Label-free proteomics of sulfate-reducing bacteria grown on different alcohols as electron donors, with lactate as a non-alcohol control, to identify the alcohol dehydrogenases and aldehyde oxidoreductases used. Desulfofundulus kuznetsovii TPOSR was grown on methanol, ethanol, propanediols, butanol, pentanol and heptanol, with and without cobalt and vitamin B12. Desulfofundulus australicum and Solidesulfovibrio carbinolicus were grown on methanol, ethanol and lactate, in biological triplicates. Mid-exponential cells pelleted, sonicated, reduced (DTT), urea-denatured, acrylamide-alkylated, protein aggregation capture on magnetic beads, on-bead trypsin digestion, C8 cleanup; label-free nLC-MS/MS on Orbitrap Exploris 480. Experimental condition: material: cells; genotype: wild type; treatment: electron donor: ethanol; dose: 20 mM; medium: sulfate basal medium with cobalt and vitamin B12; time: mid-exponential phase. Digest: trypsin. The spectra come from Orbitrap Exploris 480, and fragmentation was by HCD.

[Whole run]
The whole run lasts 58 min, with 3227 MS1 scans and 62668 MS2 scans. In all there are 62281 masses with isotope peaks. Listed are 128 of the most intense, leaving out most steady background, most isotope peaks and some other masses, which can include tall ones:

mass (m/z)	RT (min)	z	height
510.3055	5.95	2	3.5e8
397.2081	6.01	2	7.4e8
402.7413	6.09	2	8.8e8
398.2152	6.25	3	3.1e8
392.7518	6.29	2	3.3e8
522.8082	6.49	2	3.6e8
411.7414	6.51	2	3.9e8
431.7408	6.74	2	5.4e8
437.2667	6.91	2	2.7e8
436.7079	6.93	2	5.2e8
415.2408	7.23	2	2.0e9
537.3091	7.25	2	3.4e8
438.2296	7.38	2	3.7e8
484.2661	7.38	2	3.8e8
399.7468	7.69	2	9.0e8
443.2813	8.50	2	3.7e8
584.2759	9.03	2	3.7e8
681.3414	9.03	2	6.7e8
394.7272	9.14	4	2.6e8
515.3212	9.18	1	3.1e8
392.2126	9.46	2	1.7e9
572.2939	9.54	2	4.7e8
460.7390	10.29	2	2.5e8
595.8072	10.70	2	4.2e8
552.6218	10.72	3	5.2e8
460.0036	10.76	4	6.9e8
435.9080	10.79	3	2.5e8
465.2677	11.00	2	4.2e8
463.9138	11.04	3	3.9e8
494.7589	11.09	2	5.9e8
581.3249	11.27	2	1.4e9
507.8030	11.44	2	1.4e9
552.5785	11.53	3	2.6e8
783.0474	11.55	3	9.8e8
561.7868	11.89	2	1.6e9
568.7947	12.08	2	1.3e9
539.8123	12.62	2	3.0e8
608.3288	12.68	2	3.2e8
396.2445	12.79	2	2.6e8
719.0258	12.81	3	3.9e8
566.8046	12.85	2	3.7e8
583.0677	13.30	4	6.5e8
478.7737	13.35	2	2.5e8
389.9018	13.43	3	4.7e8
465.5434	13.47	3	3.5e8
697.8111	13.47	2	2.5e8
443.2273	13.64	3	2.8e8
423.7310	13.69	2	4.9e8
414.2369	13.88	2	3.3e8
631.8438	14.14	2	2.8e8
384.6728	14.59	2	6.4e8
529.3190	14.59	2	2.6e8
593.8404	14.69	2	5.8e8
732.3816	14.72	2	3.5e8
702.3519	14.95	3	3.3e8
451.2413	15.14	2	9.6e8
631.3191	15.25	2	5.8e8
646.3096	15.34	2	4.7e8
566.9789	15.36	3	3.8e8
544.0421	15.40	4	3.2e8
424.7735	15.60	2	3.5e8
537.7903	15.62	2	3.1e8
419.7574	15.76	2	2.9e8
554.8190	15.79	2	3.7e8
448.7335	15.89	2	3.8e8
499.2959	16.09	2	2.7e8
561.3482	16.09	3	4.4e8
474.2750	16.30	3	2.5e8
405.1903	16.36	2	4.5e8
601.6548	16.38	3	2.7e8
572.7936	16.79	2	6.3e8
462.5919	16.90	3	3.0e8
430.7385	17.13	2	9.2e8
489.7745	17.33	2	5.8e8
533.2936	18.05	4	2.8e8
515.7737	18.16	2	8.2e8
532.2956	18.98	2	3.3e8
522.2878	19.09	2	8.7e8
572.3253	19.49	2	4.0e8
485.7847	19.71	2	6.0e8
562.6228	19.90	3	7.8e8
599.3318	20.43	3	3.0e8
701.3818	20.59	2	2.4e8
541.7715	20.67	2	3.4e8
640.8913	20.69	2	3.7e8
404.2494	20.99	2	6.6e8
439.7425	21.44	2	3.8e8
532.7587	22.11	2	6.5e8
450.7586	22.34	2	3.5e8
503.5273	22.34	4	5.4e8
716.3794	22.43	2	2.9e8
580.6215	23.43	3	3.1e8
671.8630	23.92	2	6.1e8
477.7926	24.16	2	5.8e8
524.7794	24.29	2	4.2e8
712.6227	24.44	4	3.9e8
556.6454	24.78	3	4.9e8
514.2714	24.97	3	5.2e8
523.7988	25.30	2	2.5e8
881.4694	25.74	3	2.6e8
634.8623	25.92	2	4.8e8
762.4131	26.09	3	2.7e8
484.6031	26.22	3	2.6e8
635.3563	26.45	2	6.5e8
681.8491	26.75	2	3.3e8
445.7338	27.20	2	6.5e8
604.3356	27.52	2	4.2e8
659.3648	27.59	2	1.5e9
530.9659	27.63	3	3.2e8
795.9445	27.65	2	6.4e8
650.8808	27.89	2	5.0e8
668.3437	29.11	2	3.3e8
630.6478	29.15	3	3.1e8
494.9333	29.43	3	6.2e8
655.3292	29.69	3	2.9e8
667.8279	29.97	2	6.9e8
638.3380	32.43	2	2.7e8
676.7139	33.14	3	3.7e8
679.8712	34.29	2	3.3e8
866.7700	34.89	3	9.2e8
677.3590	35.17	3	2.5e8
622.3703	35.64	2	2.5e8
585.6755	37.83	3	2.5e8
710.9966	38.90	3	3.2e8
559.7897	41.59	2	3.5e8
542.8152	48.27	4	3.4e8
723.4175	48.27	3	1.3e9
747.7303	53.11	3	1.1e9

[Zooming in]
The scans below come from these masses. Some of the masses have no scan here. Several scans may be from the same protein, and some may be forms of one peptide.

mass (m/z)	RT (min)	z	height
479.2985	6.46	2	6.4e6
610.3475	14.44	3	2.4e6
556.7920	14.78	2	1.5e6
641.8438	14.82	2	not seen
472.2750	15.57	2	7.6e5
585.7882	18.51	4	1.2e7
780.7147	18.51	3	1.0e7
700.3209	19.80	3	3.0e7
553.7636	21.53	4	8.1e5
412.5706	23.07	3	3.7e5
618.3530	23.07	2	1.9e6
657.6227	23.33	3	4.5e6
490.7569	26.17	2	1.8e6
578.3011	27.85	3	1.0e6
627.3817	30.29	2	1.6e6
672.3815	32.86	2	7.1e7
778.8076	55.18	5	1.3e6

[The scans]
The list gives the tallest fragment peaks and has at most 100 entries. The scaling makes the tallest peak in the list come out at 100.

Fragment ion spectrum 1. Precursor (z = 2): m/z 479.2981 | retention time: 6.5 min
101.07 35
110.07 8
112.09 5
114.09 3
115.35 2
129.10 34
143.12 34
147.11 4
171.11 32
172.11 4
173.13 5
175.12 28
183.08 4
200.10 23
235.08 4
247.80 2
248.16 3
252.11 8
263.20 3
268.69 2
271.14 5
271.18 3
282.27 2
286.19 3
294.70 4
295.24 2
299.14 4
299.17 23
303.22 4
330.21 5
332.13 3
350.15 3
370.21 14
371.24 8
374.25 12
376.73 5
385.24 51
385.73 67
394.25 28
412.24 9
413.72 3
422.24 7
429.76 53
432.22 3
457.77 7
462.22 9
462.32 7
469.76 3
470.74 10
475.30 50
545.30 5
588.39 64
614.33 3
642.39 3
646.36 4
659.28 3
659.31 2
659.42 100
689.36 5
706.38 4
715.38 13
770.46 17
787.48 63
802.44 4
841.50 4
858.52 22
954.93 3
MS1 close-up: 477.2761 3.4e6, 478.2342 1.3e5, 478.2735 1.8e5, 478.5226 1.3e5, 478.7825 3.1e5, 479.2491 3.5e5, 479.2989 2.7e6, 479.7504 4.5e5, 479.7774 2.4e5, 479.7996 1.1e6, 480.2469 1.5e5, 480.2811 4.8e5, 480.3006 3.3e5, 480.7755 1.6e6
Proposed peptide: VAQALTAKR
Confidence in the match: high
From: cytochrome-c3 hydrogenase (C3Y92_13765, A0A4P6HM32, Solidesulfovibrio carbinolicus)
Fragment matches: 175.12 -> y1; 303.22 -> y2; 374.25 -> y3; 475.30 -> y4; 588.39 -> y5; 294.70 -> y5++; 659.42 -> y6; 330.21 -> y6++; 787.48 -> y7; 394.25 -> y7++; 858.52 -> y8; 429.76 -> y8++; 171.11 -> b2; 299.17 -> b3; 370.21 -> b4; 286.19 -> y2-NH3; 642.39 -> y6-NH3; 770.46 -> y7-NH3; 385.24 -> y7-H2O++; 385.73 -> y7-NH3++; 841.50 -> y8-NH3; 143.12 -> a2; 271.18 -> a3; 172.11 -> int(AQ-CO); 200.10 -> int(AQ); 271.14 -> int(AQA); 101.07 -> imm(Q); 112.09 -> imm(R-NH3)

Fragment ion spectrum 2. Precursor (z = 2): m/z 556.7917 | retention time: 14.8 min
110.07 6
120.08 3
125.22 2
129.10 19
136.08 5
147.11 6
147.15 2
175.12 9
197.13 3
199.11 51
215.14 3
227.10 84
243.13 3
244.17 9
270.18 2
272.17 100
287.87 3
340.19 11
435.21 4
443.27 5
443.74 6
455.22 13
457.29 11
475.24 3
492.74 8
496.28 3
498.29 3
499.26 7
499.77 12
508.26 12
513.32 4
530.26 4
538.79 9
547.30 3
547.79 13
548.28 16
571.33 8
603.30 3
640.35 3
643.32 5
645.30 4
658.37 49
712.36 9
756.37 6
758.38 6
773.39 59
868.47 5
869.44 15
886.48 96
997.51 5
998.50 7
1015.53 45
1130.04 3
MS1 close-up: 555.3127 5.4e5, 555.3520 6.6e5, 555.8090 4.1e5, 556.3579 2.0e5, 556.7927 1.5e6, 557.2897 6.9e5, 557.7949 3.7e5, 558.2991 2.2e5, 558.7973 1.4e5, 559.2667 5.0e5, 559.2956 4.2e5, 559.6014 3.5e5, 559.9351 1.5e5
Proposed peptide: PELDSNGRPK
Confidence in the match: high
From: cytochrome-c3 hydrogenase (C3Y92_13765, A0A4P6HM32, Solidesulfovibrio carbinolicus)
Fragment matches: 147.11 -> y1; 244.17 -> y2; 457.29 -> y4; 571.33 -> y5; 658.37 -> y6; 773.39 -> y7; 886.48 -> y8; 443.74 -> y8++; 1015.53 -> y9; 508.26 -> y9++; 227.10 -> b2; 340.19 -> b3; 455.22 -> b4; 435.21 -> b8++; 129.10 -> y1-H2O; 640.35 -> y6-H2O; 756.37 -> y7-NH3; 868.47 -> y8-H2O; 997.51 -> y9-H2O; 998.50 -> y9-NH3; 499.26 -> y9-H2O++; 199.11 -> a2; 547.79 -> prec-H2O++; 548.28 -> prec-NH3++; 215.14 -> int(EL-CO); 243.13 -> int(EL)

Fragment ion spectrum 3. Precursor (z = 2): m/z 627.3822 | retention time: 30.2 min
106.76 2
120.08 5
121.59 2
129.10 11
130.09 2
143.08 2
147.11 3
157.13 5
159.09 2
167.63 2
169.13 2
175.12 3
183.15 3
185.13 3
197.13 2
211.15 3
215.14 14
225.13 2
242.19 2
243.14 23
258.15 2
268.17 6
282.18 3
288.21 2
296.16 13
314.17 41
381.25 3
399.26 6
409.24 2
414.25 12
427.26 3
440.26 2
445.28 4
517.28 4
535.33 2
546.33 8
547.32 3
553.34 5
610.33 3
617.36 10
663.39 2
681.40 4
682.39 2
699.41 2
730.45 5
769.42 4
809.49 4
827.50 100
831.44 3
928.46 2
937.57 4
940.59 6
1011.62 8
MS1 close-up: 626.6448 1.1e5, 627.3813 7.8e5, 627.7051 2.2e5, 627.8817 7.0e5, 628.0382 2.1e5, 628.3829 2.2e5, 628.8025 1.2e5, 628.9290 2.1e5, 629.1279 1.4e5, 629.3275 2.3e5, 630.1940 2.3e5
Proposed peptide: ELAIPLATGLQK
Confidence in the match: high
From: Chemotaxis protein CheR (C3Y92_04150, A0A4P6HIU2, Solidesulfovibrio carbinolicus)
Fragment matches: 147.11 -> y1; 445.28 -> y4; 546.33 -> y5; 617.36 -> y6; 730.45 -> y7; 827.50 -> y8; 414.25 -> y8++; 940.59 -> y9; 1011.62 -> y10; 243.14 -> b2; 314.17 -> b3; 427.26 -> b4; 129.10 -> y1-H2O; 130.09 -> y1-NH3; 258.15 -> y2-NH3; 809.49 -> y8-H2O; 225.13 -> b2-H2O; 296.16 -> b3-H2O; 409.24 -> b4-H2O; 215.14 -> a2; 399.26 -> a4; 157.13 -> int(LA-CO); 183.15 -> int(IP-CO); 185.13 -> int(LA); 211.15 -> int(IP); 282.18 -> int(AIP); 553.34 -> int(PLATGL)

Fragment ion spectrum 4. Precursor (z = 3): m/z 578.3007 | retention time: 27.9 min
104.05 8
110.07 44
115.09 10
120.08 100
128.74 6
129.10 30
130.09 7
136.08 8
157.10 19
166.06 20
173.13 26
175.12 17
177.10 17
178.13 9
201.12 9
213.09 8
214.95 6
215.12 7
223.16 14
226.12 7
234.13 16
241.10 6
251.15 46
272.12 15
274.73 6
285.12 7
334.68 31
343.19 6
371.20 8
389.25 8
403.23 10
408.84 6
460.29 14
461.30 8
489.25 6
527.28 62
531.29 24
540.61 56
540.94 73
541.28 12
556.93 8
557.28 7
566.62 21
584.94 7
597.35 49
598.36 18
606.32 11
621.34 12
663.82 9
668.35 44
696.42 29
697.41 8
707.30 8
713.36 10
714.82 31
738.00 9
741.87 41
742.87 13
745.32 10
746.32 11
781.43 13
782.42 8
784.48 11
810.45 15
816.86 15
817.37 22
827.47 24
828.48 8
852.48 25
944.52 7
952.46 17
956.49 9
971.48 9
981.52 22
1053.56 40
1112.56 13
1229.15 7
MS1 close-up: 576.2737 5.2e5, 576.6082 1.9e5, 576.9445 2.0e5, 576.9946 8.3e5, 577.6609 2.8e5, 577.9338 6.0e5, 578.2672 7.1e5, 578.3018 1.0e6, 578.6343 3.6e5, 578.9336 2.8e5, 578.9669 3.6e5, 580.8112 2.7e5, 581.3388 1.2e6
Proposed peptide: LHGVDVMEALHQVER
Confidence in the match: high
From: Chemotaxis protein CheR (C3Y92_04150, A0A4P6HIU2, Solidesulfovibrio carbinolicus)
Fragment matches: 175.12 -> y1; 403.23 -> y3; 531.29 -> y4; 668.35 -> y5; 334.68 -> y5++; 781.43 -> y6; 852.48 -> y7; 981.52 -> y8; 1112.56 -> y9; 606.32 -> y10++; 663.82 -> y11++; 713.36 -> y12++; 741.87 -> y13++; 540.61 -> y14+++; 251.15 -> b2; 621.34 -> b6; 952.46 -> b9; 223.16 -> a2; 272.12 -> int(GVD); 371.20 -> int(GVDV); 104.05 -> imm(M); 110.07 -> imm(H); 540.94 -> y14+++ M+1

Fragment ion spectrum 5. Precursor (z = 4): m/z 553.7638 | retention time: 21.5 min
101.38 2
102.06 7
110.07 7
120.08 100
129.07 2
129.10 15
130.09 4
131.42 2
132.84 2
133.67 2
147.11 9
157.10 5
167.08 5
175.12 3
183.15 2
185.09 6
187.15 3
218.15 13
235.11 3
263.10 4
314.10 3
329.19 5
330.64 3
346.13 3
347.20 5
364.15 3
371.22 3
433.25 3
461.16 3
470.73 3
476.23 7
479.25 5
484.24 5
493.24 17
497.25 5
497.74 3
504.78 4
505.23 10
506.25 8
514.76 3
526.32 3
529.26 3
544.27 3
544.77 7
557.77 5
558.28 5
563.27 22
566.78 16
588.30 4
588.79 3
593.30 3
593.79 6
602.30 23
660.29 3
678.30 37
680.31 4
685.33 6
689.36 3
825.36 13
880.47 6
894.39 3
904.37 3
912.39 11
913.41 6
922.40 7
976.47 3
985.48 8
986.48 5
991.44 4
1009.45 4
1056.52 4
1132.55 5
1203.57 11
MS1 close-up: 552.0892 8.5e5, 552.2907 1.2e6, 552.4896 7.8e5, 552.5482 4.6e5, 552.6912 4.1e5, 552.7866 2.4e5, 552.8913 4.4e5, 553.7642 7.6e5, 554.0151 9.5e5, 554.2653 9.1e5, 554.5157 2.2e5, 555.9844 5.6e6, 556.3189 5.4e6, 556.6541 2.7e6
Proposed peptide: LKHFENSEFAPSFDSEEAK
Confidence in the match: high
From: cytochrome-c3 hydrogenase (C3Y92_13765, A0A4P6HM32, Solidesulfovibrio carbinolicus)
Fragment matches: 147.11 -> y1; 218.15 -> y2; 347.20 -> y3; 476.23 -> y4; 563.27 -> y5; 678.30 -> y6; 825.36 -> y7; 912.39 -> y8; 1009.45 -> y9; 505.23 -> y9++; 526.32 -> b4; 985.48 -> b8; 493.24 -> b8++; 1132.55 -> b9; 566.78 -> b9++; 1203.57 -> b10; 602.30 -> b10++; 129.10 -> y1-H2O; 130.09 -> y1-NH3; 329.19 -> y3-H2O; 660.29 -> y6-H2O; 330.64 -> y6-H2O++; 894.39 -> y8-H2O; 991.44 -> y9-H2O; 484.24 -> b8-H2O++; 557.77 -> b9-H2O++; 593.30 -> b10-H2O++; 593.79 -> b10-NH3++; 685.33 -> b12-H2O++; 157.10 -> int(PS-CO); 167.08 -> int(PS-H2O); 185.09 -> int(PS); 235.11 -> int(SF); 263.10 -> int(FD); 102.06 -> imm(E); 110.07 -> imm(H); 120.08 -> imm(F); 558.28 -> b9-H2O++ M+1

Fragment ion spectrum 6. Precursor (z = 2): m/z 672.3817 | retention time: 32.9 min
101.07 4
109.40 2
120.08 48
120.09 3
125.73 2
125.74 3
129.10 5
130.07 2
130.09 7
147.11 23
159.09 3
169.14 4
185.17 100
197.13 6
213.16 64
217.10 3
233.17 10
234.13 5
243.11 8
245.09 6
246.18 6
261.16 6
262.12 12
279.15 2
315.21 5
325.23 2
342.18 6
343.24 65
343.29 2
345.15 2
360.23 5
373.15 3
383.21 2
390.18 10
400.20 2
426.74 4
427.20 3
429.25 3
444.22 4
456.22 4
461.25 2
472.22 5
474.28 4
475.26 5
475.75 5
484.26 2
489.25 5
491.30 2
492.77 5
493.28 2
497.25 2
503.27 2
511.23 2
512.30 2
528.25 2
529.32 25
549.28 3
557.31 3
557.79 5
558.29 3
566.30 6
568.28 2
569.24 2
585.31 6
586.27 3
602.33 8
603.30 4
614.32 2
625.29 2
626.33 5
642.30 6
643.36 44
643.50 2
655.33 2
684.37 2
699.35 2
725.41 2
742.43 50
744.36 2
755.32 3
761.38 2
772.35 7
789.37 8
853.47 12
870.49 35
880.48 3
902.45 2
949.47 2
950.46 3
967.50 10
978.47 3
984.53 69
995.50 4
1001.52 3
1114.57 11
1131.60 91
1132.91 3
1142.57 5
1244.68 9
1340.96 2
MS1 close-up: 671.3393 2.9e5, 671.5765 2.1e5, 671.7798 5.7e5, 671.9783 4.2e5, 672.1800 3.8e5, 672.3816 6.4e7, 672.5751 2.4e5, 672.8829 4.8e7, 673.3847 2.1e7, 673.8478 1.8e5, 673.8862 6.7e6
Proposed peptide: VLFNQVNWPVK
Confidence in the match: high
From: cytochrome-c3 hydrogenase (C3Y92_13765, A0A4P6HM32, Solidesulfovibrio carbinolicus)
Fragment matches: 147.11 -> y1; 246.18 -> y2; 343.24 -> y3; 529.32 -> y4; 643.36 -> y5; 742.43 -> y6; 870.49 -> y7; 984.53 -> y8; 492.77 -> y8++; 1131.60 -> y9; 566.30 -> y9++; 1244.68 -> y10; 213.16 -> b2; 360.23 -> b3; 474.28 -> b4; 602.33 -> b5; 1001.52 -> b8; 129.10 -> y1-H2O; 130.09 -> y1-NH3; 325.23 -> y3-H2O; 512.30 -> y4-NH3; 626.33 -> y5-NH3; 725.41 -> y6-NH3; 853.47 -> y7-NH3; 967.50 -> y8-NH3; 484.26 -> y8-NH3++; 1114.57 -> y9-NH3; 557.79 -> y9-NH3++; 585.31 -> b5-NH3; 684.37 -> b6-NH3; 185.17 -> a2; 169.14 -> int(PV-CO); 197.13 -> int(PV); 233.17 -> int(LF-CO); 234.13 -> int(FN-CO); 243.11 -> int(NQ); 261.16 -> int(LF); 262.12 -> int(FN); 342.18 -> int(NQV); 383.21 -> int(WPV); 390.18 -> int(FNQ); 400.20 -> int(VNW); 456.22 -> int(NQVN); 489.25 -> int(FNQV); 497.25 -> int(VNWP); 503.27 -> int(LFNQ); 101.07 -> imm(Q); 120.08 -> imm(F); 159.09 -> imm(W)

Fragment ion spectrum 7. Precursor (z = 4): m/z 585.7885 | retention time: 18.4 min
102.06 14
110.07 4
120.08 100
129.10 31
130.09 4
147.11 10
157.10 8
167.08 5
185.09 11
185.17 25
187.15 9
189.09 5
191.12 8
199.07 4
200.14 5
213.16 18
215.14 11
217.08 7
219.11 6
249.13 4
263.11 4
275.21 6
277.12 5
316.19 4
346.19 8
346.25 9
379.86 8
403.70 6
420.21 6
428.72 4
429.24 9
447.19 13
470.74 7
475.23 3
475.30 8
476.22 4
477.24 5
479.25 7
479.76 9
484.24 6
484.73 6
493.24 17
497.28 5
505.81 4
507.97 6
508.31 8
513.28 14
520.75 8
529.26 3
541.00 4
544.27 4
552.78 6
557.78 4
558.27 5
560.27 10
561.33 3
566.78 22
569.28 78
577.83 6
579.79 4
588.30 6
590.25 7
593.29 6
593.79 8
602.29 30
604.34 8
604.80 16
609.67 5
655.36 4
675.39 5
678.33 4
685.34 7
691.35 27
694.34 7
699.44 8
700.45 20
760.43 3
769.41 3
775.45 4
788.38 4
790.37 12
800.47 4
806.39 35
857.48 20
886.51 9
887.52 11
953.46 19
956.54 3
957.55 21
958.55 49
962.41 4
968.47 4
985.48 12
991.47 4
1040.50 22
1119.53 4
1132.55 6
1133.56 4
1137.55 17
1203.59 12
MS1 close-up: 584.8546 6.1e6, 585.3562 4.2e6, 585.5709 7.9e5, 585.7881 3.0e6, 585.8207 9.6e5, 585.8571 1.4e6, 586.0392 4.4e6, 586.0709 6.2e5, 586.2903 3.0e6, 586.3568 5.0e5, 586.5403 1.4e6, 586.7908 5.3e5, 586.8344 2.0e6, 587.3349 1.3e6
Relative to scan 5, this peptide measures about 128.10 Da heavier. Shared peaks include scan 5's b8, b8++, b9, b9++, b10, b10++ and y1. Shifted by that mass: that scan's y2 to 346.25 (y3 here), y4 to 604.34 (y5 here), y6 to 806.39 (y7 here), y7 to 953.46 (y8 here), y8 to 1040.50 (y9 here).
Proposed peptide: LKHFENSEFAPSFDSEEAKK
Confidence in the match: high
From: cytochrome-c3 hydrogenase (C3Y92_13765, A0A4P6HM32, Solidesulfovibrio carbinolicus)
Fragment matches: 147.11 -> y1; 275.21 -> y2; 346.25 -> y3; 604.34 -> y5; 346.19 -> y6++; 806.39 -> y7; 403.70 -> y7++; 953.46 -> y8; 477.24 -> y8++; 1040.50 -> y9; 520.75 -> y9++; 1137.55 -> y10; 569.28 -> y10++; 379.86 -> y10+++; 604.80 -> y11++; 678.33 -> y12++; 655.36 -> b5; 769.41 -> b6; 428.72 -> b7++; 985.48 -> b8; 493.24 -> b8++; 1132.55 -> b9; 566.78 -> b9++; 1203.59 -> b10; 602.29 -> b10++; 694.34 -> b12++; 129.10 -> y1-H2O; 130.09 -> y1-NH3; 788.38 -> y7-H2O; 1119.53 -> y10-H2O; 560.27 -> y10-H2O++; 508.31 -> b4-H2O; 420.21 -> b7-NH3++; 484.24 -> b8-H2O++; 484.73 -> b8-NH3++; 557.78 -> b9-H2O++; 558.27 -> b9-NH3++; 593.29 -> b10-H2O++; 593.79 -> b10-NH3++; 685.34 -> b12-H2O++; 157.10 -> int(PS-CO); 167.08 -> int(PS-H2O); 185.09 -> int(PS); 189.09 -> int(SE-CO); 191.12 -> int(FA-CO); 199.07 -> int(SE-H2O); 200.14 -> int(AK); 217.08 -> int(SE); 219.11 -> int(FA); 249.13 -> int(FE-CO); 263.11 -> int(FD); 277.12 -> int(FE); 447.19 -> int(PSFD); 102.06 -> imm(E); 110.07 -> imm(H); 120.08 -> imm(F)
Probable co-eluting peptide: RAGIDARPGVKVESLVTDENGR, charge 4, m/z 585.57; its peaks: 475.23 -> y4; 513.28 -> b5; 590.25 -> y5; 790.37 -> y7

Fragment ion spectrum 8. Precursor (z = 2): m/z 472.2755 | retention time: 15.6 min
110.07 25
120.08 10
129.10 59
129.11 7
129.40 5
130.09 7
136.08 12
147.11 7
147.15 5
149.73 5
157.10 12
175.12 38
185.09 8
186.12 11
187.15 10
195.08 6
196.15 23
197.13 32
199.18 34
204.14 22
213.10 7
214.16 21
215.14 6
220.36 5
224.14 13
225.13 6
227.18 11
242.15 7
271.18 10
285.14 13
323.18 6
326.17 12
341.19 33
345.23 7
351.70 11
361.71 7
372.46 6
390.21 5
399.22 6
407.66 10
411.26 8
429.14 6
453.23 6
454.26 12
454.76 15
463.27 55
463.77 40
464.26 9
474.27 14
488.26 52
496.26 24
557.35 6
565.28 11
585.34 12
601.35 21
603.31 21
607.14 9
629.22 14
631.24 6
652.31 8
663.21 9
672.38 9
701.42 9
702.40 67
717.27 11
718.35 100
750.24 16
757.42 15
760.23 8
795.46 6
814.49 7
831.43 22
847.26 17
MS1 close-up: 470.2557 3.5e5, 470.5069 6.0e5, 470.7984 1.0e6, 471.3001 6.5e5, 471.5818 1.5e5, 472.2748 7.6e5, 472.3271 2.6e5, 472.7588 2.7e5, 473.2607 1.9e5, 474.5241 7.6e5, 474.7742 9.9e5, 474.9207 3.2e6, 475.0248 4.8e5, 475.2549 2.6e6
Proposed peptide: QLTIFHGK
Confidence in the match: high
From: Chemotaxis protein CheR (C3Y92_04150, A0A4P6HIU2, Solidesulfovibrio carbinolicus)
Fragment matches: 147.11 -> y1; 204.14 -> y2; 341.19 -> y3; 488.26 -> y4; 601.35 -> y5; 702.40 -> y6; 351.70 -> y6++; 242.15 -> b2; 399.22 -> b7++; 129.10 -> y1-H2O; 130.09 -> y1-NH3; 186.12 -> y2-H2O; 224.14 -> b2-H2O; 225.13 -> b2-NH3; 326.17 -> b3-NH3; 585.34 -> b5-H2O; 361.71 -> b6-H2O++; 390.21 -> b7-H2O++; 214.16 -> a2; 463.27 -> prec-H2O++; 463.77 -> prec-NH3++; 110.07 -> imm(H); 120.08 -> imm(F)
Probable co-eluting peptide: LLDEEVAR, charge 2, m/z 472.76; its peaks: 175.12 -> y1; 227.18 -> b2; 345.23 -> y3; 474.27 -> y4; 603.31 -> y5; 718.35 -> y6; 831.43 -> y7

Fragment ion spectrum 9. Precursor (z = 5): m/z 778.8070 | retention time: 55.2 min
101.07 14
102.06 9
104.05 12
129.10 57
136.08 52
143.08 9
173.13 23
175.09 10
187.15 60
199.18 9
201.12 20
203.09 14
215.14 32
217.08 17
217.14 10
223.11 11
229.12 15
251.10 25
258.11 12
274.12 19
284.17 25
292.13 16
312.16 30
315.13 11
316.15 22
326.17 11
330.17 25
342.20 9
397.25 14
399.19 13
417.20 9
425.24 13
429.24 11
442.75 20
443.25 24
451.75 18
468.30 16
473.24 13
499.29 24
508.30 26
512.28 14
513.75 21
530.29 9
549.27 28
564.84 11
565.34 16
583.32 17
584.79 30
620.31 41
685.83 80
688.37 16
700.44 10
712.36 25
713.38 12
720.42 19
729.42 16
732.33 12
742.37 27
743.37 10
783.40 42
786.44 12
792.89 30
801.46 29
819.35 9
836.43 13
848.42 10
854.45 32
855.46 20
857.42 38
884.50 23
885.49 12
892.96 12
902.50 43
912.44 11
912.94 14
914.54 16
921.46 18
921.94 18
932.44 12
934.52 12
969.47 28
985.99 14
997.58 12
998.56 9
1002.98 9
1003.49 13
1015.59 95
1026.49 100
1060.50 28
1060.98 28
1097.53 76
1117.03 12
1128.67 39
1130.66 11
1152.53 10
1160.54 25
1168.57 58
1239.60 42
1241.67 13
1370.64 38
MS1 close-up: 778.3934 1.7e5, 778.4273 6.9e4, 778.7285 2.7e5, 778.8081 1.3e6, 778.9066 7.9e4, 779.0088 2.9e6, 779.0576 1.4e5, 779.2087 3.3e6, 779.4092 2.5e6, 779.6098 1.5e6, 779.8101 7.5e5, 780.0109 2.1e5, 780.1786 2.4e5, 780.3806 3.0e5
Proposed peptide: TIKPFIDSLILDTISLDYQETIMAAAGDAAEDALHK
Confidence in the match: high
From: cytochrome-c3 hydrogenase (C3Y92_13765, A0A4P6HM32, Solidesulfovibrio carbinolicus)
Fragment matches: 284.17 -> y2; 397.25 -> y3; 468.30 -> y4; 583.32 -> y5; 712.36 -> y6; 783.40 -> y7; 854.45 -> y8; 969.47 -> y9; 1026.49 -> y10; 513.75 -> y10++; 1097.53 -> y11; 549.27 -> y11++; 1168.57 -> y12; 584.79 -> y12++; 1239.60 -> y13; 620.31 -> y13++; 1370.64 -> y14; 685.83 -> y14++; 742.37 -> y15++; 792.89 -> y16++; 857.42 -> y17++; 921.46 -> y18++; 1002.98 -> y19++; 1060.50 -> y20++; 1117.03 -> y21++; 1160.54 -> y22++; 215.14 -> b2; 700.44 -> b6; 902.50 -> b8; 451.75 -> b8++; 1015.59 -> b9; 508.30 -> b9++; 1128.67 -> b10; 564.84 -> b10++; 729.42 -> b13++; 129.10 -> y1-H2O; 836.43 -> y8-H2O; 848.42 -> y17-H2O++; 912.44 -> y18-H2O++; 912.94 -> y18-NH3++; 884.50 -> b8-H2O; 885.49 -> b8-NH3; 442.75 -> b8-H2O++; 997.58 -> b9-H2O; 998.56 -> b9-NH3; 499.29 -> b9-H2O++; 720.42 -> b13-H2O++; 934.52 -> b17-H2O++; 187.15 -> a2; 143.08 -> int(AA); 173.13 -> int(SL-CO); 175.09 -> int(MA-CO); 201.12 -> int(SL); 203.09 -> int(MA); 217.08 -> int(DT); 229.12 -> int(ID); 258.11 -> int(QE); 274.12 -> int(MAA); 292.13 -> int(YQ); 312.16 -> int(LDT-H2O); 315.13 -> int(AAGD); 316.15 -> int(IDS); 330.17 -> int(LDT); 342.20 -> int(ILD); 429.24 -> int(IDSL); 443.25 -> int(ILDT); 473.24 -> int(PFID); 101.07 -> imm(Q); 102.06 -> imm(E); 104.05 -> imm(M); 136.08 -> imm(Y); 1003.49 -> y19++ M+1

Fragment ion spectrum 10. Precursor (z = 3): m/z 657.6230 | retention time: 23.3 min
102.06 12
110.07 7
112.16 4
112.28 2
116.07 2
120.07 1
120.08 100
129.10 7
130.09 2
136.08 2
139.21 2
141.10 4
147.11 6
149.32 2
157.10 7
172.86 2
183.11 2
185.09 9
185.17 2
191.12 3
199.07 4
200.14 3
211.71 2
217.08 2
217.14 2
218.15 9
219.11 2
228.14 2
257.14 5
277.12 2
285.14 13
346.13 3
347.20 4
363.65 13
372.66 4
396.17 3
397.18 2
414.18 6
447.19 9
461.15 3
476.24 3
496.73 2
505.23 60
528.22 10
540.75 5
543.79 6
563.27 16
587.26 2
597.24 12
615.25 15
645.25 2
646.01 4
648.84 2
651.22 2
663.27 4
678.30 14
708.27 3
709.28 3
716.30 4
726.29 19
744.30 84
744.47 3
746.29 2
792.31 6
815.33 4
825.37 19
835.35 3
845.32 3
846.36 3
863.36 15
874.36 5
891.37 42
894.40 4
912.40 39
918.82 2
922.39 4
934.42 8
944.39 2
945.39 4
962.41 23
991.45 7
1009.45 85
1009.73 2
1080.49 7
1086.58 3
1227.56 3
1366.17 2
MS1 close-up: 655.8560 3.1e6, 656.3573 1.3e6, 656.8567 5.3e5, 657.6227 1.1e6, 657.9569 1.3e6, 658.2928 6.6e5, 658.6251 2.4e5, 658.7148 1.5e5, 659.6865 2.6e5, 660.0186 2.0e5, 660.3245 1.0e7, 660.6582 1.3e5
Against scan 5, this peptide measures about 241.18 Da lighter. Shared peaks include scan 5's y3, y4, y5, y6, y7, y8, y9 and y9++. Shifted by that mass, divided by the ion's charge: scan 5's b4 to 285.14 (b2 here), b8 to 744.30 (b6 here), b8++ to 372.66 (b6++ here), b9 to 891.37 (b7 here), b10 to 962.41 (b8 here).
Proposed peptide: HFENSEFAPSFDSEEAK
Confidence in the match: high
From: cytochrome-c3 hydrogenase (C3Y92_13765, A0A4P6HM32, Solidesulfovibrio carbinolicus)
Fragment matches: 147.11 -> y1; 218.15 -> y2; 347.20 -> y3; 476.24 -> y4; 563.27 -> y5; 678.30 -> y6; 825.37 -> y7; 912.40 -> y8; 1009.45 -> y9; 505.23 -> y9++; 1080.49 -> y10; 540.75 -> y10++; 1227.56 -> y11; 285.14 -> b2; 414.18 -> b3; 528.22 -> b4; 615.25 -> b5; 744.30 -> b6; 372.66 -> b6++; 891.37 -> b7; 962.41 -> b8; 129.10 -> y1-H2O; 130.09 -> y1-NH3; 200.14 -> y2-H2O; 894.40 -> y8-H2O; 991.45 -> y9-H2O; 835.35 -> y15-NH3++; 396.17 -> b3-H2O; 597.24 -> b5-H2O; 726.29 -> b6-H2O; 363.65 -> b6-H2O++; 944.39 -> b8-H2O; 945.39 -> b8-NH3; 257.14 -> a2; 587.26 -> a5; 716.30 -> a6; 157.10 -> int(PS-CO); 185.09 -> int(PS); 191.12 -> int(FA-CO); 199.07 -> int(SE-H2O); 217.08 -> int(SE); 219.11 -> int(FA); 277.12 -> int(FE); 346.13 -> int(SEE); 447.19 -> int(PSFD); 461.15 -> int(DSEE); 663.27 -> int(PSFDSE); 102.06 -> imm(E); 110.07 -> imm(H); 120.08 -> imm(F)

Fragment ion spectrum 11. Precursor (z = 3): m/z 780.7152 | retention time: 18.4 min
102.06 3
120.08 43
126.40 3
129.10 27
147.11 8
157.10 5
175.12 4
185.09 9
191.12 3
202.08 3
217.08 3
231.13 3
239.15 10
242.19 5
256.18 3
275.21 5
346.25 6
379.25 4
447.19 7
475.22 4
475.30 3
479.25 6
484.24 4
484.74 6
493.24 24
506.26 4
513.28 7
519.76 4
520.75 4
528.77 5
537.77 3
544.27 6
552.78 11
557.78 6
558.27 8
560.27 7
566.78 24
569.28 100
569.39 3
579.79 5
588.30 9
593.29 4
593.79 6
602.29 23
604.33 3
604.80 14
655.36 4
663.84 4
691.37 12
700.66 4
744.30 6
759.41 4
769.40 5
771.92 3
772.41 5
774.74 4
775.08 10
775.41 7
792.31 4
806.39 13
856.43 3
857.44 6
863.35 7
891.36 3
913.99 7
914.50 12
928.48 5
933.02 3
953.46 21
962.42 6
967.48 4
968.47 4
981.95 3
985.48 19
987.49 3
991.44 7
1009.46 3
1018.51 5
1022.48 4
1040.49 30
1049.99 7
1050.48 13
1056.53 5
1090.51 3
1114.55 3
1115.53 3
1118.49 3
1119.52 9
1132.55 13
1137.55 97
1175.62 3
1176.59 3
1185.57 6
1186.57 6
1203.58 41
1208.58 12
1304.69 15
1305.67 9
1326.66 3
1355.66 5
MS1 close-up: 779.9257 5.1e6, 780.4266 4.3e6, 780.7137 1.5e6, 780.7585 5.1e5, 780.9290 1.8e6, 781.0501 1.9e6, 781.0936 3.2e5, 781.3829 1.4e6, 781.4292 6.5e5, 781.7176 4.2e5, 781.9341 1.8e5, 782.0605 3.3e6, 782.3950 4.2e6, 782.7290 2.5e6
Same neutral mass as scan 7, in a different charge state and at about the same time. Recurring here: that scan's y5, y7, y8, y9, y9++, y10, y10++ and y11++.
Proposed peptide: LKHFENSEFAPSFDSEEAKK
Confidence in the match: high
From: cytochrome-c3 hydrogenase (C3Y92_13765, A0A4P6HM32, Solidesulfovibrio carbinolicus)
Fragment matches: 147.11 -> y1; 275.21 -> y2; 346.25 -> y3; 604.33 -> y5; 691.37 -> y6; 806.39 -> y7; 953.46 -> y8; 1040.49 -> y9; 520.75 -> y9++; 1137.55 -> y10; 569.28 -> y10++; 1208.58 -> y11; 604.80 -> y11++; 1355.66 -> y12; 1049.99 -> y18++; 242.19 -> b2; 379.25 -> b3; 655.36 -> b5; 769.40 -> b6; 856.43 -> b7; 985.48 -> b8; 493.24 -> b8++; 1132.55 -> b9; 566.78 -> b9++; 1203.58 -> b10; 602.29 -> b10++; 129.10 -> y1-H2O; 1022.48 -> y9-H2O; 1119.52 -> y10-H2O; 560.27 -> y10-H2O++; 967.48 -> b8-H2O; 484.24 -> b8-H2O++; 484.74 -> b8-NH3++; 1114.55 -> b9-H2O; 1115.53 -> b9-NH3; 557.78 -> b9-H2O++; 558.27 -> b9-NH3++; 1185.57 -> b10-H2O; 1186.57 -> b10-NH3; 593.29 -> b10-H2O++; 157.10 -> int(PS-CO); 185.09 -> int(PS); 202.08 -> int(NS); 217.08 -> int(SE); 447.19 -> int(PSFD); 102.06 -> imm(E); 120.08 -> imm(F); 1050.48 -> y18++ M+1

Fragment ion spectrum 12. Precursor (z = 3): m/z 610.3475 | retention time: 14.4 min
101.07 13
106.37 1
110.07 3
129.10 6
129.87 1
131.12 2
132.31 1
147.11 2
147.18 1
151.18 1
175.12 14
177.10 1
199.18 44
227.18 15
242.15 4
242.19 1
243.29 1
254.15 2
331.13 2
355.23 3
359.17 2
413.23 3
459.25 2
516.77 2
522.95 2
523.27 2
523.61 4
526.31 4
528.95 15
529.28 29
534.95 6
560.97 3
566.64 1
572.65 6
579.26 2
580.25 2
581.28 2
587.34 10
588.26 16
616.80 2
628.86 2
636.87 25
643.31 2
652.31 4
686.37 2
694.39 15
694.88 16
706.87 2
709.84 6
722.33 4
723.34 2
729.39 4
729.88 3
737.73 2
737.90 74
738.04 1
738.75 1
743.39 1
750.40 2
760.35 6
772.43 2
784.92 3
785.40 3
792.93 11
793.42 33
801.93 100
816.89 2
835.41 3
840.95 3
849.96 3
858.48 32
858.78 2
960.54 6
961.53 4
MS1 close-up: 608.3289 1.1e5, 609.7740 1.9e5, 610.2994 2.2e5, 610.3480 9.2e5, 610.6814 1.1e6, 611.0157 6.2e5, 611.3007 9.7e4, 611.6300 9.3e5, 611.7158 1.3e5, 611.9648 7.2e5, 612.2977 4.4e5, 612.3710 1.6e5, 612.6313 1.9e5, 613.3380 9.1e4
Proposed peptide: ILQSDVGRPISHLTHR
Confidence in the match: high
From: Chemotaxis protein CheR (C3Y92_04150, A0A4P6HIU2, Solidesulfovibrio carbinolicus)
Fragment matches: 175.12 -> y1; 413.23 -> y3; 526.31 -> y4; 750.40 -> y6; 960.54 -> y8; 587.34 -> y10++; 636.87 -> y11++; 694.39 -> y12++; 737.90 -> y13++; 801.93 -> y14++; 534.95 -> y14+++; 858.48 -> y15++; 572.65 -> y15+++; 227.18 -> b2; 355.23 -> b3; 729.39 -> y13-NH3++; 792.93 -> y14-H2O++; 793.42 -> y14-NH3++; 849.96 -> y15-NH3++; 199.18 -> a2; 242.15 -> int(LQ); 101.07 -> imm(Q); 110.07 -> imm(H); 694.88 -> y12++ M+1

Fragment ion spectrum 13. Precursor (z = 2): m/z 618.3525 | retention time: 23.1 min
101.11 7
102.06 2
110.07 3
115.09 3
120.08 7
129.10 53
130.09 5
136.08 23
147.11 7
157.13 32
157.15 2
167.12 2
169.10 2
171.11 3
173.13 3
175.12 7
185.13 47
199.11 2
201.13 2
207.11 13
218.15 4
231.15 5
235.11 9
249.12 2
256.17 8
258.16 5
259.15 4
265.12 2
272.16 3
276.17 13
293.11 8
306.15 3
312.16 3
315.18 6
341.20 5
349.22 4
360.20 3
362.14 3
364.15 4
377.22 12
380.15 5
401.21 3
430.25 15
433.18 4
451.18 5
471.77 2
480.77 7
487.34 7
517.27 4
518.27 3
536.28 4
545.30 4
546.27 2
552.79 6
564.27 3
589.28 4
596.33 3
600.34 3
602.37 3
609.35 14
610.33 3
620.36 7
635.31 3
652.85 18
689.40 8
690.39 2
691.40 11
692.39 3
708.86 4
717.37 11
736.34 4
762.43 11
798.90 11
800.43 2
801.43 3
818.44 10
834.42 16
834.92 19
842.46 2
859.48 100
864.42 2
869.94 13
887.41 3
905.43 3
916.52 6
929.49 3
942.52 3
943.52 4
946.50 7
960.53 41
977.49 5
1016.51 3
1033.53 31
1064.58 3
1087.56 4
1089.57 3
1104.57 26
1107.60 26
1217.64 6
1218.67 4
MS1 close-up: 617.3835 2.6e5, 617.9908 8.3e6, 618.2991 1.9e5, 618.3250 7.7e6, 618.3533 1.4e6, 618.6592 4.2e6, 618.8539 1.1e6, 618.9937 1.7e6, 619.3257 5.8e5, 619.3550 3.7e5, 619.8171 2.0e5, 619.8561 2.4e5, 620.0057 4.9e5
Proposed peptide: KFTPAAANIFR
Confidence in the match: high
From: Chemotaxis protein CheR (C3Y92_04150, A0A4P6HIU2, Solidesulfovibrio carbinolicus)
Fragment matches: 175.12 -> y1; 620.36 -> y5; 691.40 -> y6; 762.43 -> y7; 859.48 -> y8; 430.25 -> y8++; 960.53 -> y9; 480.77 -> y9++; 1107.60 -> y10; 276.17 -> b2; 377.22 -> b3; 801.43 -> b8; 842.46 -> y8-NH3; 942.52 -> y9-H2O; 471.77 -> y9-H2O++; 545.30 -> y10-H2O++; 258.16 -> b2-H2O; 259.15 -> b2-NH3; 360.20 -> b3-NH3; 101.11 -> a1; 349.22 -> a3; 609.35 -> prec-H2O++; 120.08 -> imm(F); 943.52 -> y9-H2O M+1
Probable co-eluting peptide: IAAYESLASQESDRLAK, charge 3, m/z 617.99; its peaks: 147.11 -> y1; 185.13 -> b2; 218.15 -> y2; 256.17 -> b3; 487.34 -> y4; 602.37 -> y5; 689.40 -> y6; 818.44 -> y7; 946.50 -> y8; 1033.53 -> y9; 1104.57 -> y10

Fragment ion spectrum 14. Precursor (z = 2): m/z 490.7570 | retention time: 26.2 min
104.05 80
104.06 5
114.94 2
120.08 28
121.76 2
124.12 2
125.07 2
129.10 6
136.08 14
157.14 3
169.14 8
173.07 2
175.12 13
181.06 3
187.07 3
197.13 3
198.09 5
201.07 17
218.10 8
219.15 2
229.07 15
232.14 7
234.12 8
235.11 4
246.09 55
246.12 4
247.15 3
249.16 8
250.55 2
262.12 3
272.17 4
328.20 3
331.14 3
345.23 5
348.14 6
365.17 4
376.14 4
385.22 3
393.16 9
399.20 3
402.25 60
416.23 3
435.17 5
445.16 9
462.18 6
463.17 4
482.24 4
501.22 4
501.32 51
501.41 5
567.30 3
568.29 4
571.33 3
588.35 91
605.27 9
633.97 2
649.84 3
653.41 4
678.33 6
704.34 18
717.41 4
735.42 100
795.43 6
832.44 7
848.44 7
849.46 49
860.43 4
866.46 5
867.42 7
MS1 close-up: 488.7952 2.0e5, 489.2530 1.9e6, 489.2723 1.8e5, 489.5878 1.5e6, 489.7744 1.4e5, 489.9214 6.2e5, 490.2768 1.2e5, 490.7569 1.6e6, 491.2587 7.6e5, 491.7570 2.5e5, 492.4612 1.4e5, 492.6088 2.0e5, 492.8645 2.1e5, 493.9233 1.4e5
Proposed peptide: MNFSVGLGR
Confidence in the match: high
From: cytochrome-c3 hydrogenase (C3Y92_13765, A0A4P6HM32, Solidesulfovibrio carbinolicus)
Fragment matches: 175.12 -> y1; 232.14 -> y2; 345.23 -> y3; 402.25 -> y4; 501.32 -> y5; 588.35 -> y6; 735.42 -> y7; 849.46 -> y8; 246.09 -> b2; 393.16 -> b3; 328.20 -> y3-NH3; 385.22 -> y4-NH3; 717.41 -> y7-H2O; 832.44 -> y8-NH3; 416.23 -> y8-H2O++; 229.07 -> b2-NH3; 376.14 -> b3-NH3; 462.18 -> b4-H2O; 463.17 -> b4-NH3; 218.10 -> a2; 365.17 -> a3; 482.24 -> prec-NH3++; 234.12 -> int(NF-CO); 235.11 -> int(FS); 262.12 -> int(NF); 104.05 -> imm(M); 120.08 -> imm(F)

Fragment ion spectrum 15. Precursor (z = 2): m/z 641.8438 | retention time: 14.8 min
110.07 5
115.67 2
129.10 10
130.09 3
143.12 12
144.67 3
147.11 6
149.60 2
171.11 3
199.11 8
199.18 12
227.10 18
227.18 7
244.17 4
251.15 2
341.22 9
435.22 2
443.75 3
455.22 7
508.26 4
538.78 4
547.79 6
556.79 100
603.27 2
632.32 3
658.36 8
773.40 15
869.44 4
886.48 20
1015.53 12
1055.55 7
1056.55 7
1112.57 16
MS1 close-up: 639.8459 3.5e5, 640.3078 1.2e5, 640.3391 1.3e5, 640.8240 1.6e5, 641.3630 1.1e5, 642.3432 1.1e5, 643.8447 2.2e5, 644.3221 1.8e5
Against scan 2, this peptide measures about 170.10 Da heavier. The peaks in common include scan 2's y1, y2, y6, y7, y8, y8++, y9 and y9++.
Proposed peptide: GIPELDSNGRPK
Confidence in the match: high
From: cytochrome-c3 hydrogenase (C3Y92_13765, A0A4P6HM32, Solidesulfovibrio carbinolicus)
Fragment matches: 147.11 -> y1; 244.17 -> y2; 658.36 -> y6; 773.40 -> y7; 886.48 -> y8; 443.75 -> y8++; 1015.53 -> y9; 508.26 -> y9++; 1112.57 -> y10; 556.79 -> y10++; 171.11 -> b2; 129.10 -> y1-H2O; 130.09 -> y1-NH3; 869.44 -> y8-NH3; 547.79 -> y10-H2O++; 143.12 -> a2; 199.11 -> int(PE-CO); 227.10 -> int(PE); 455.22 -> int(PELD)

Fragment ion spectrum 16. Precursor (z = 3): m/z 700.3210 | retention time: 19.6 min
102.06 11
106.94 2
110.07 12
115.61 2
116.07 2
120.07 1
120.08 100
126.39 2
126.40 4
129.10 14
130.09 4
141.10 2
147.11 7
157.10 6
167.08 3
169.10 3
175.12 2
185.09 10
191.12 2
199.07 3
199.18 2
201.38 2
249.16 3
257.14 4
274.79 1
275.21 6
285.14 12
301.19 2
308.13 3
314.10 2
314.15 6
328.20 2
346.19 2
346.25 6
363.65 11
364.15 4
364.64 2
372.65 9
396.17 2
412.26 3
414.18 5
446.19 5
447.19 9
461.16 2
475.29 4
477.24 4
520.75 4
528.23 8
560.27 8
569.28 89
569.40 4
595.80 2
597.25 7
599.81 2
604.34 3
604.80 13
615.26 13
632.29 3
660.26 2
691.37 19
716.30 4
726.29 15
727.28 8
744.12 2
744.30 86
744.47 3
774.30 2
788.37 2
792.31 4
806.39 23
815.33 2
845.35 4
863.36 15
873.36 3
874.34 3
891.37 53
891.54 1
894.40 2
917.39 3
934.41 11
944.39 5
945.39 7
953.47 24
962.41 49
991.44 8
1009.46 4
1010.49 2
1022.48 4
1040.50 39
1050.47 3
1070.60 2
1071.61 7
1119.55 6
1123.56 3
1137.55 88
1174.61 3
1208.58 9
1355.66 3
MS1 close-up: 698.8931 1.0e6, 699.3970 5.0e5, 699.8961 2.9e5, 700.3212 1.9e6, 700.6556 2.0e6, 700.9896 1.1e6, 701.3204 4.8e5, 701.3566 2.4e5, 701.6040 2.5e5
Relative to scan 10, the neutral mass is about 128.09 Da heavier. Recurring here: that scan's b3, b4, b5, b6, b6++, b7, b8 and y1. Shifted by that mass: that scan's y2 to 346.25 (y3 here), y3 to 475.29 (y4 here), y4 to 604.34 (y5 here), y5 to 691.37 (y6 here), y6 to 806.39 (y7 here).
Proposed peptide: HFENSEFAPSFDSEEAKK
Confidence in the match: high
From: cytochrome-c3 hydrogenase (C3Y92_13765, A0A4P6HM32, Solidesulfovibrio carbinolicus)
Fragment matches: 147.11 -> y1; 275.21 -> y2; 346.25 -> y3; 475.29 -> y4; 604.34 -> y5; 691.37 -> y6; 346.19 -> y6++; 806.39 -> y7; 953.47 -> y8; 477.24 -> y8++; 1040.50 -> y9; 520.75 -> y9++; 1137.55 -> y10; 569.28 -> y10++; 1208.58 -> y11; 604.80 -> y11++; 1355.66 -> y12; 285.14 -> b2; 414.18 -> b3; 528.23 -> b4; 615.26 -> b5; 308.13 -> b5++; 744.30 -> b6; 372.65 -> b6++; 891.37 -> b7; 446.19 -> b7++; 962.41 -> b8; 129.10 -> y1-H2O; 130.09 -> y1-NH3; 1022.48 -> y9-H2O; 1119.55 -> y10-H2O; 560.27 -> y10-H2O++; 595.80 -> y11-H2O++; 396.17 -> b3-H2O; 597.25 -> b5-H2O; 726.29 -> b6-H2O; 727.28 -> b6-NH3; 363.65 -> b6-H2O++; 364.15 -> b6-NH3++; 873.36 -> b7-H2O; 874.34 -> b7-NH3; 944.39 -> b8-H2O; 945.39 -> b8-NH3; 257.14 -> a2; 934.41 -> a8; 141.10 -> int(AP-CO); 157.10 -> int(PS-CO); 167.08 -> int(PS-H2O); 169.10 -> int(AP); 185.09 -> int(PS); 447.19 -> int(PSFD); 102.06 -> imm(E); 110.07 -> imm(H); 120.08 -> imm(F)

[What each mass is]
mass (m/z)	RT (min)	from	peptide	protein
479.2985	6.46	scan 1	VAQALTAKR	cytochrome-c3 hydrogenase (A0A4P6HM32)
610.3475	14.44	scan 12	ILQSDVGRPISHLTHR	Chemotaxis protein CheR (A0A4P6HIU2)
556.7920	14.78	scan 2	PELDSNGRPK	cytochrome-c3 hydrogenase (A0A4P6HM32)
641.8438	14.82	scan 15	GIPELDSNGRPK	cytochrome-c3 hydrogenase (A0A4P6HM32)
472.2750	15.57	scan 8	QLTIFHGK	Chemotaxis protein CheR (A0A4P6HIU2)
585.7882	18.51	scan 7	LKHFENSEFAPSFDSEEAKK	cytochrome-c3 hydrogenase (A0A4P6HM32)
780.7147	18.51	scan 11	LKHFENSEFAPSFDSEEAKK	cytochrome-c3 hydrogenase (A0A4P6HM32)
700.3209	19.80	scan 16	HFENSEFAPSFDSEEAKK	cytochrome-c3 hydrogenase (A0A4P6HM32)
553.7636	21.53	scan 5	LKHFENSEFAPSFDSEEAK	cytochrome-c3 hydrogenase (A0A4P6HM32)
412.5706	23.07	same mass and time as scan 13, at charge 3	KFTPAAANIFR	Chemotaxis protein CheR (A0A4P6HIU2)
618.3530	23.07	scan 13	KFTPAAANIFR	Chemotaxis protein CheR (A0A4P6HIU2)
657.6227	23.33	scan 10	HFENSEFAPSFDSEEAK	cytochrome-c3 hydrogenase (A0A4P6HM32)
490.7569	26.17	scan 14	MNFSVGLGR	cytochrome-c3 hydrogenase (A0A4P6HM32)
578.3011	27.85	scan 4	LHGVDVMEALHQVER	Chemotaxis protein CheR (A0A4P6HIU2)
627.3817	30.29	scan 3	ELAIPLATGLQK	Chemotaxis protein CheR (A0A4P6HIU2)
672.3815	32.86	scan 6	VLFNQVNWPVK	cytochrome-c3 hydrogenase (A0A4P6HM32)
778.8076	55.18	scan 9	TIKPFIDSLILDTISLDYQETIMAAAGDAAEDALHK	cytochrome-c3 hydrogenase (A0A4P6HM32)

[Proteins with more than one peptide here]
- Scans 1, 2, 5, 6, 7, 9, 10, 11, 14, 15 and 16: 10 peptides of cytochrome-c3 hydrogenase (C3Y92_13765, A0A4P6HM32, Solidesulfovibrio carbinolicus). These scans cover residues 1-9, 47-55, 77-112, 215-226, 240-259 and 280-290 of its 314 residues.
- Scans 3, 4, 8, 12 and 13: 5 peptides of Chemotaxis protein CheR (C3Y92_04150, A0A4P6HIU2, Solidesulfovibrio carbinolicus). These scans cover residues 93-100, 573-584 and 756-797 of its 1142 residues.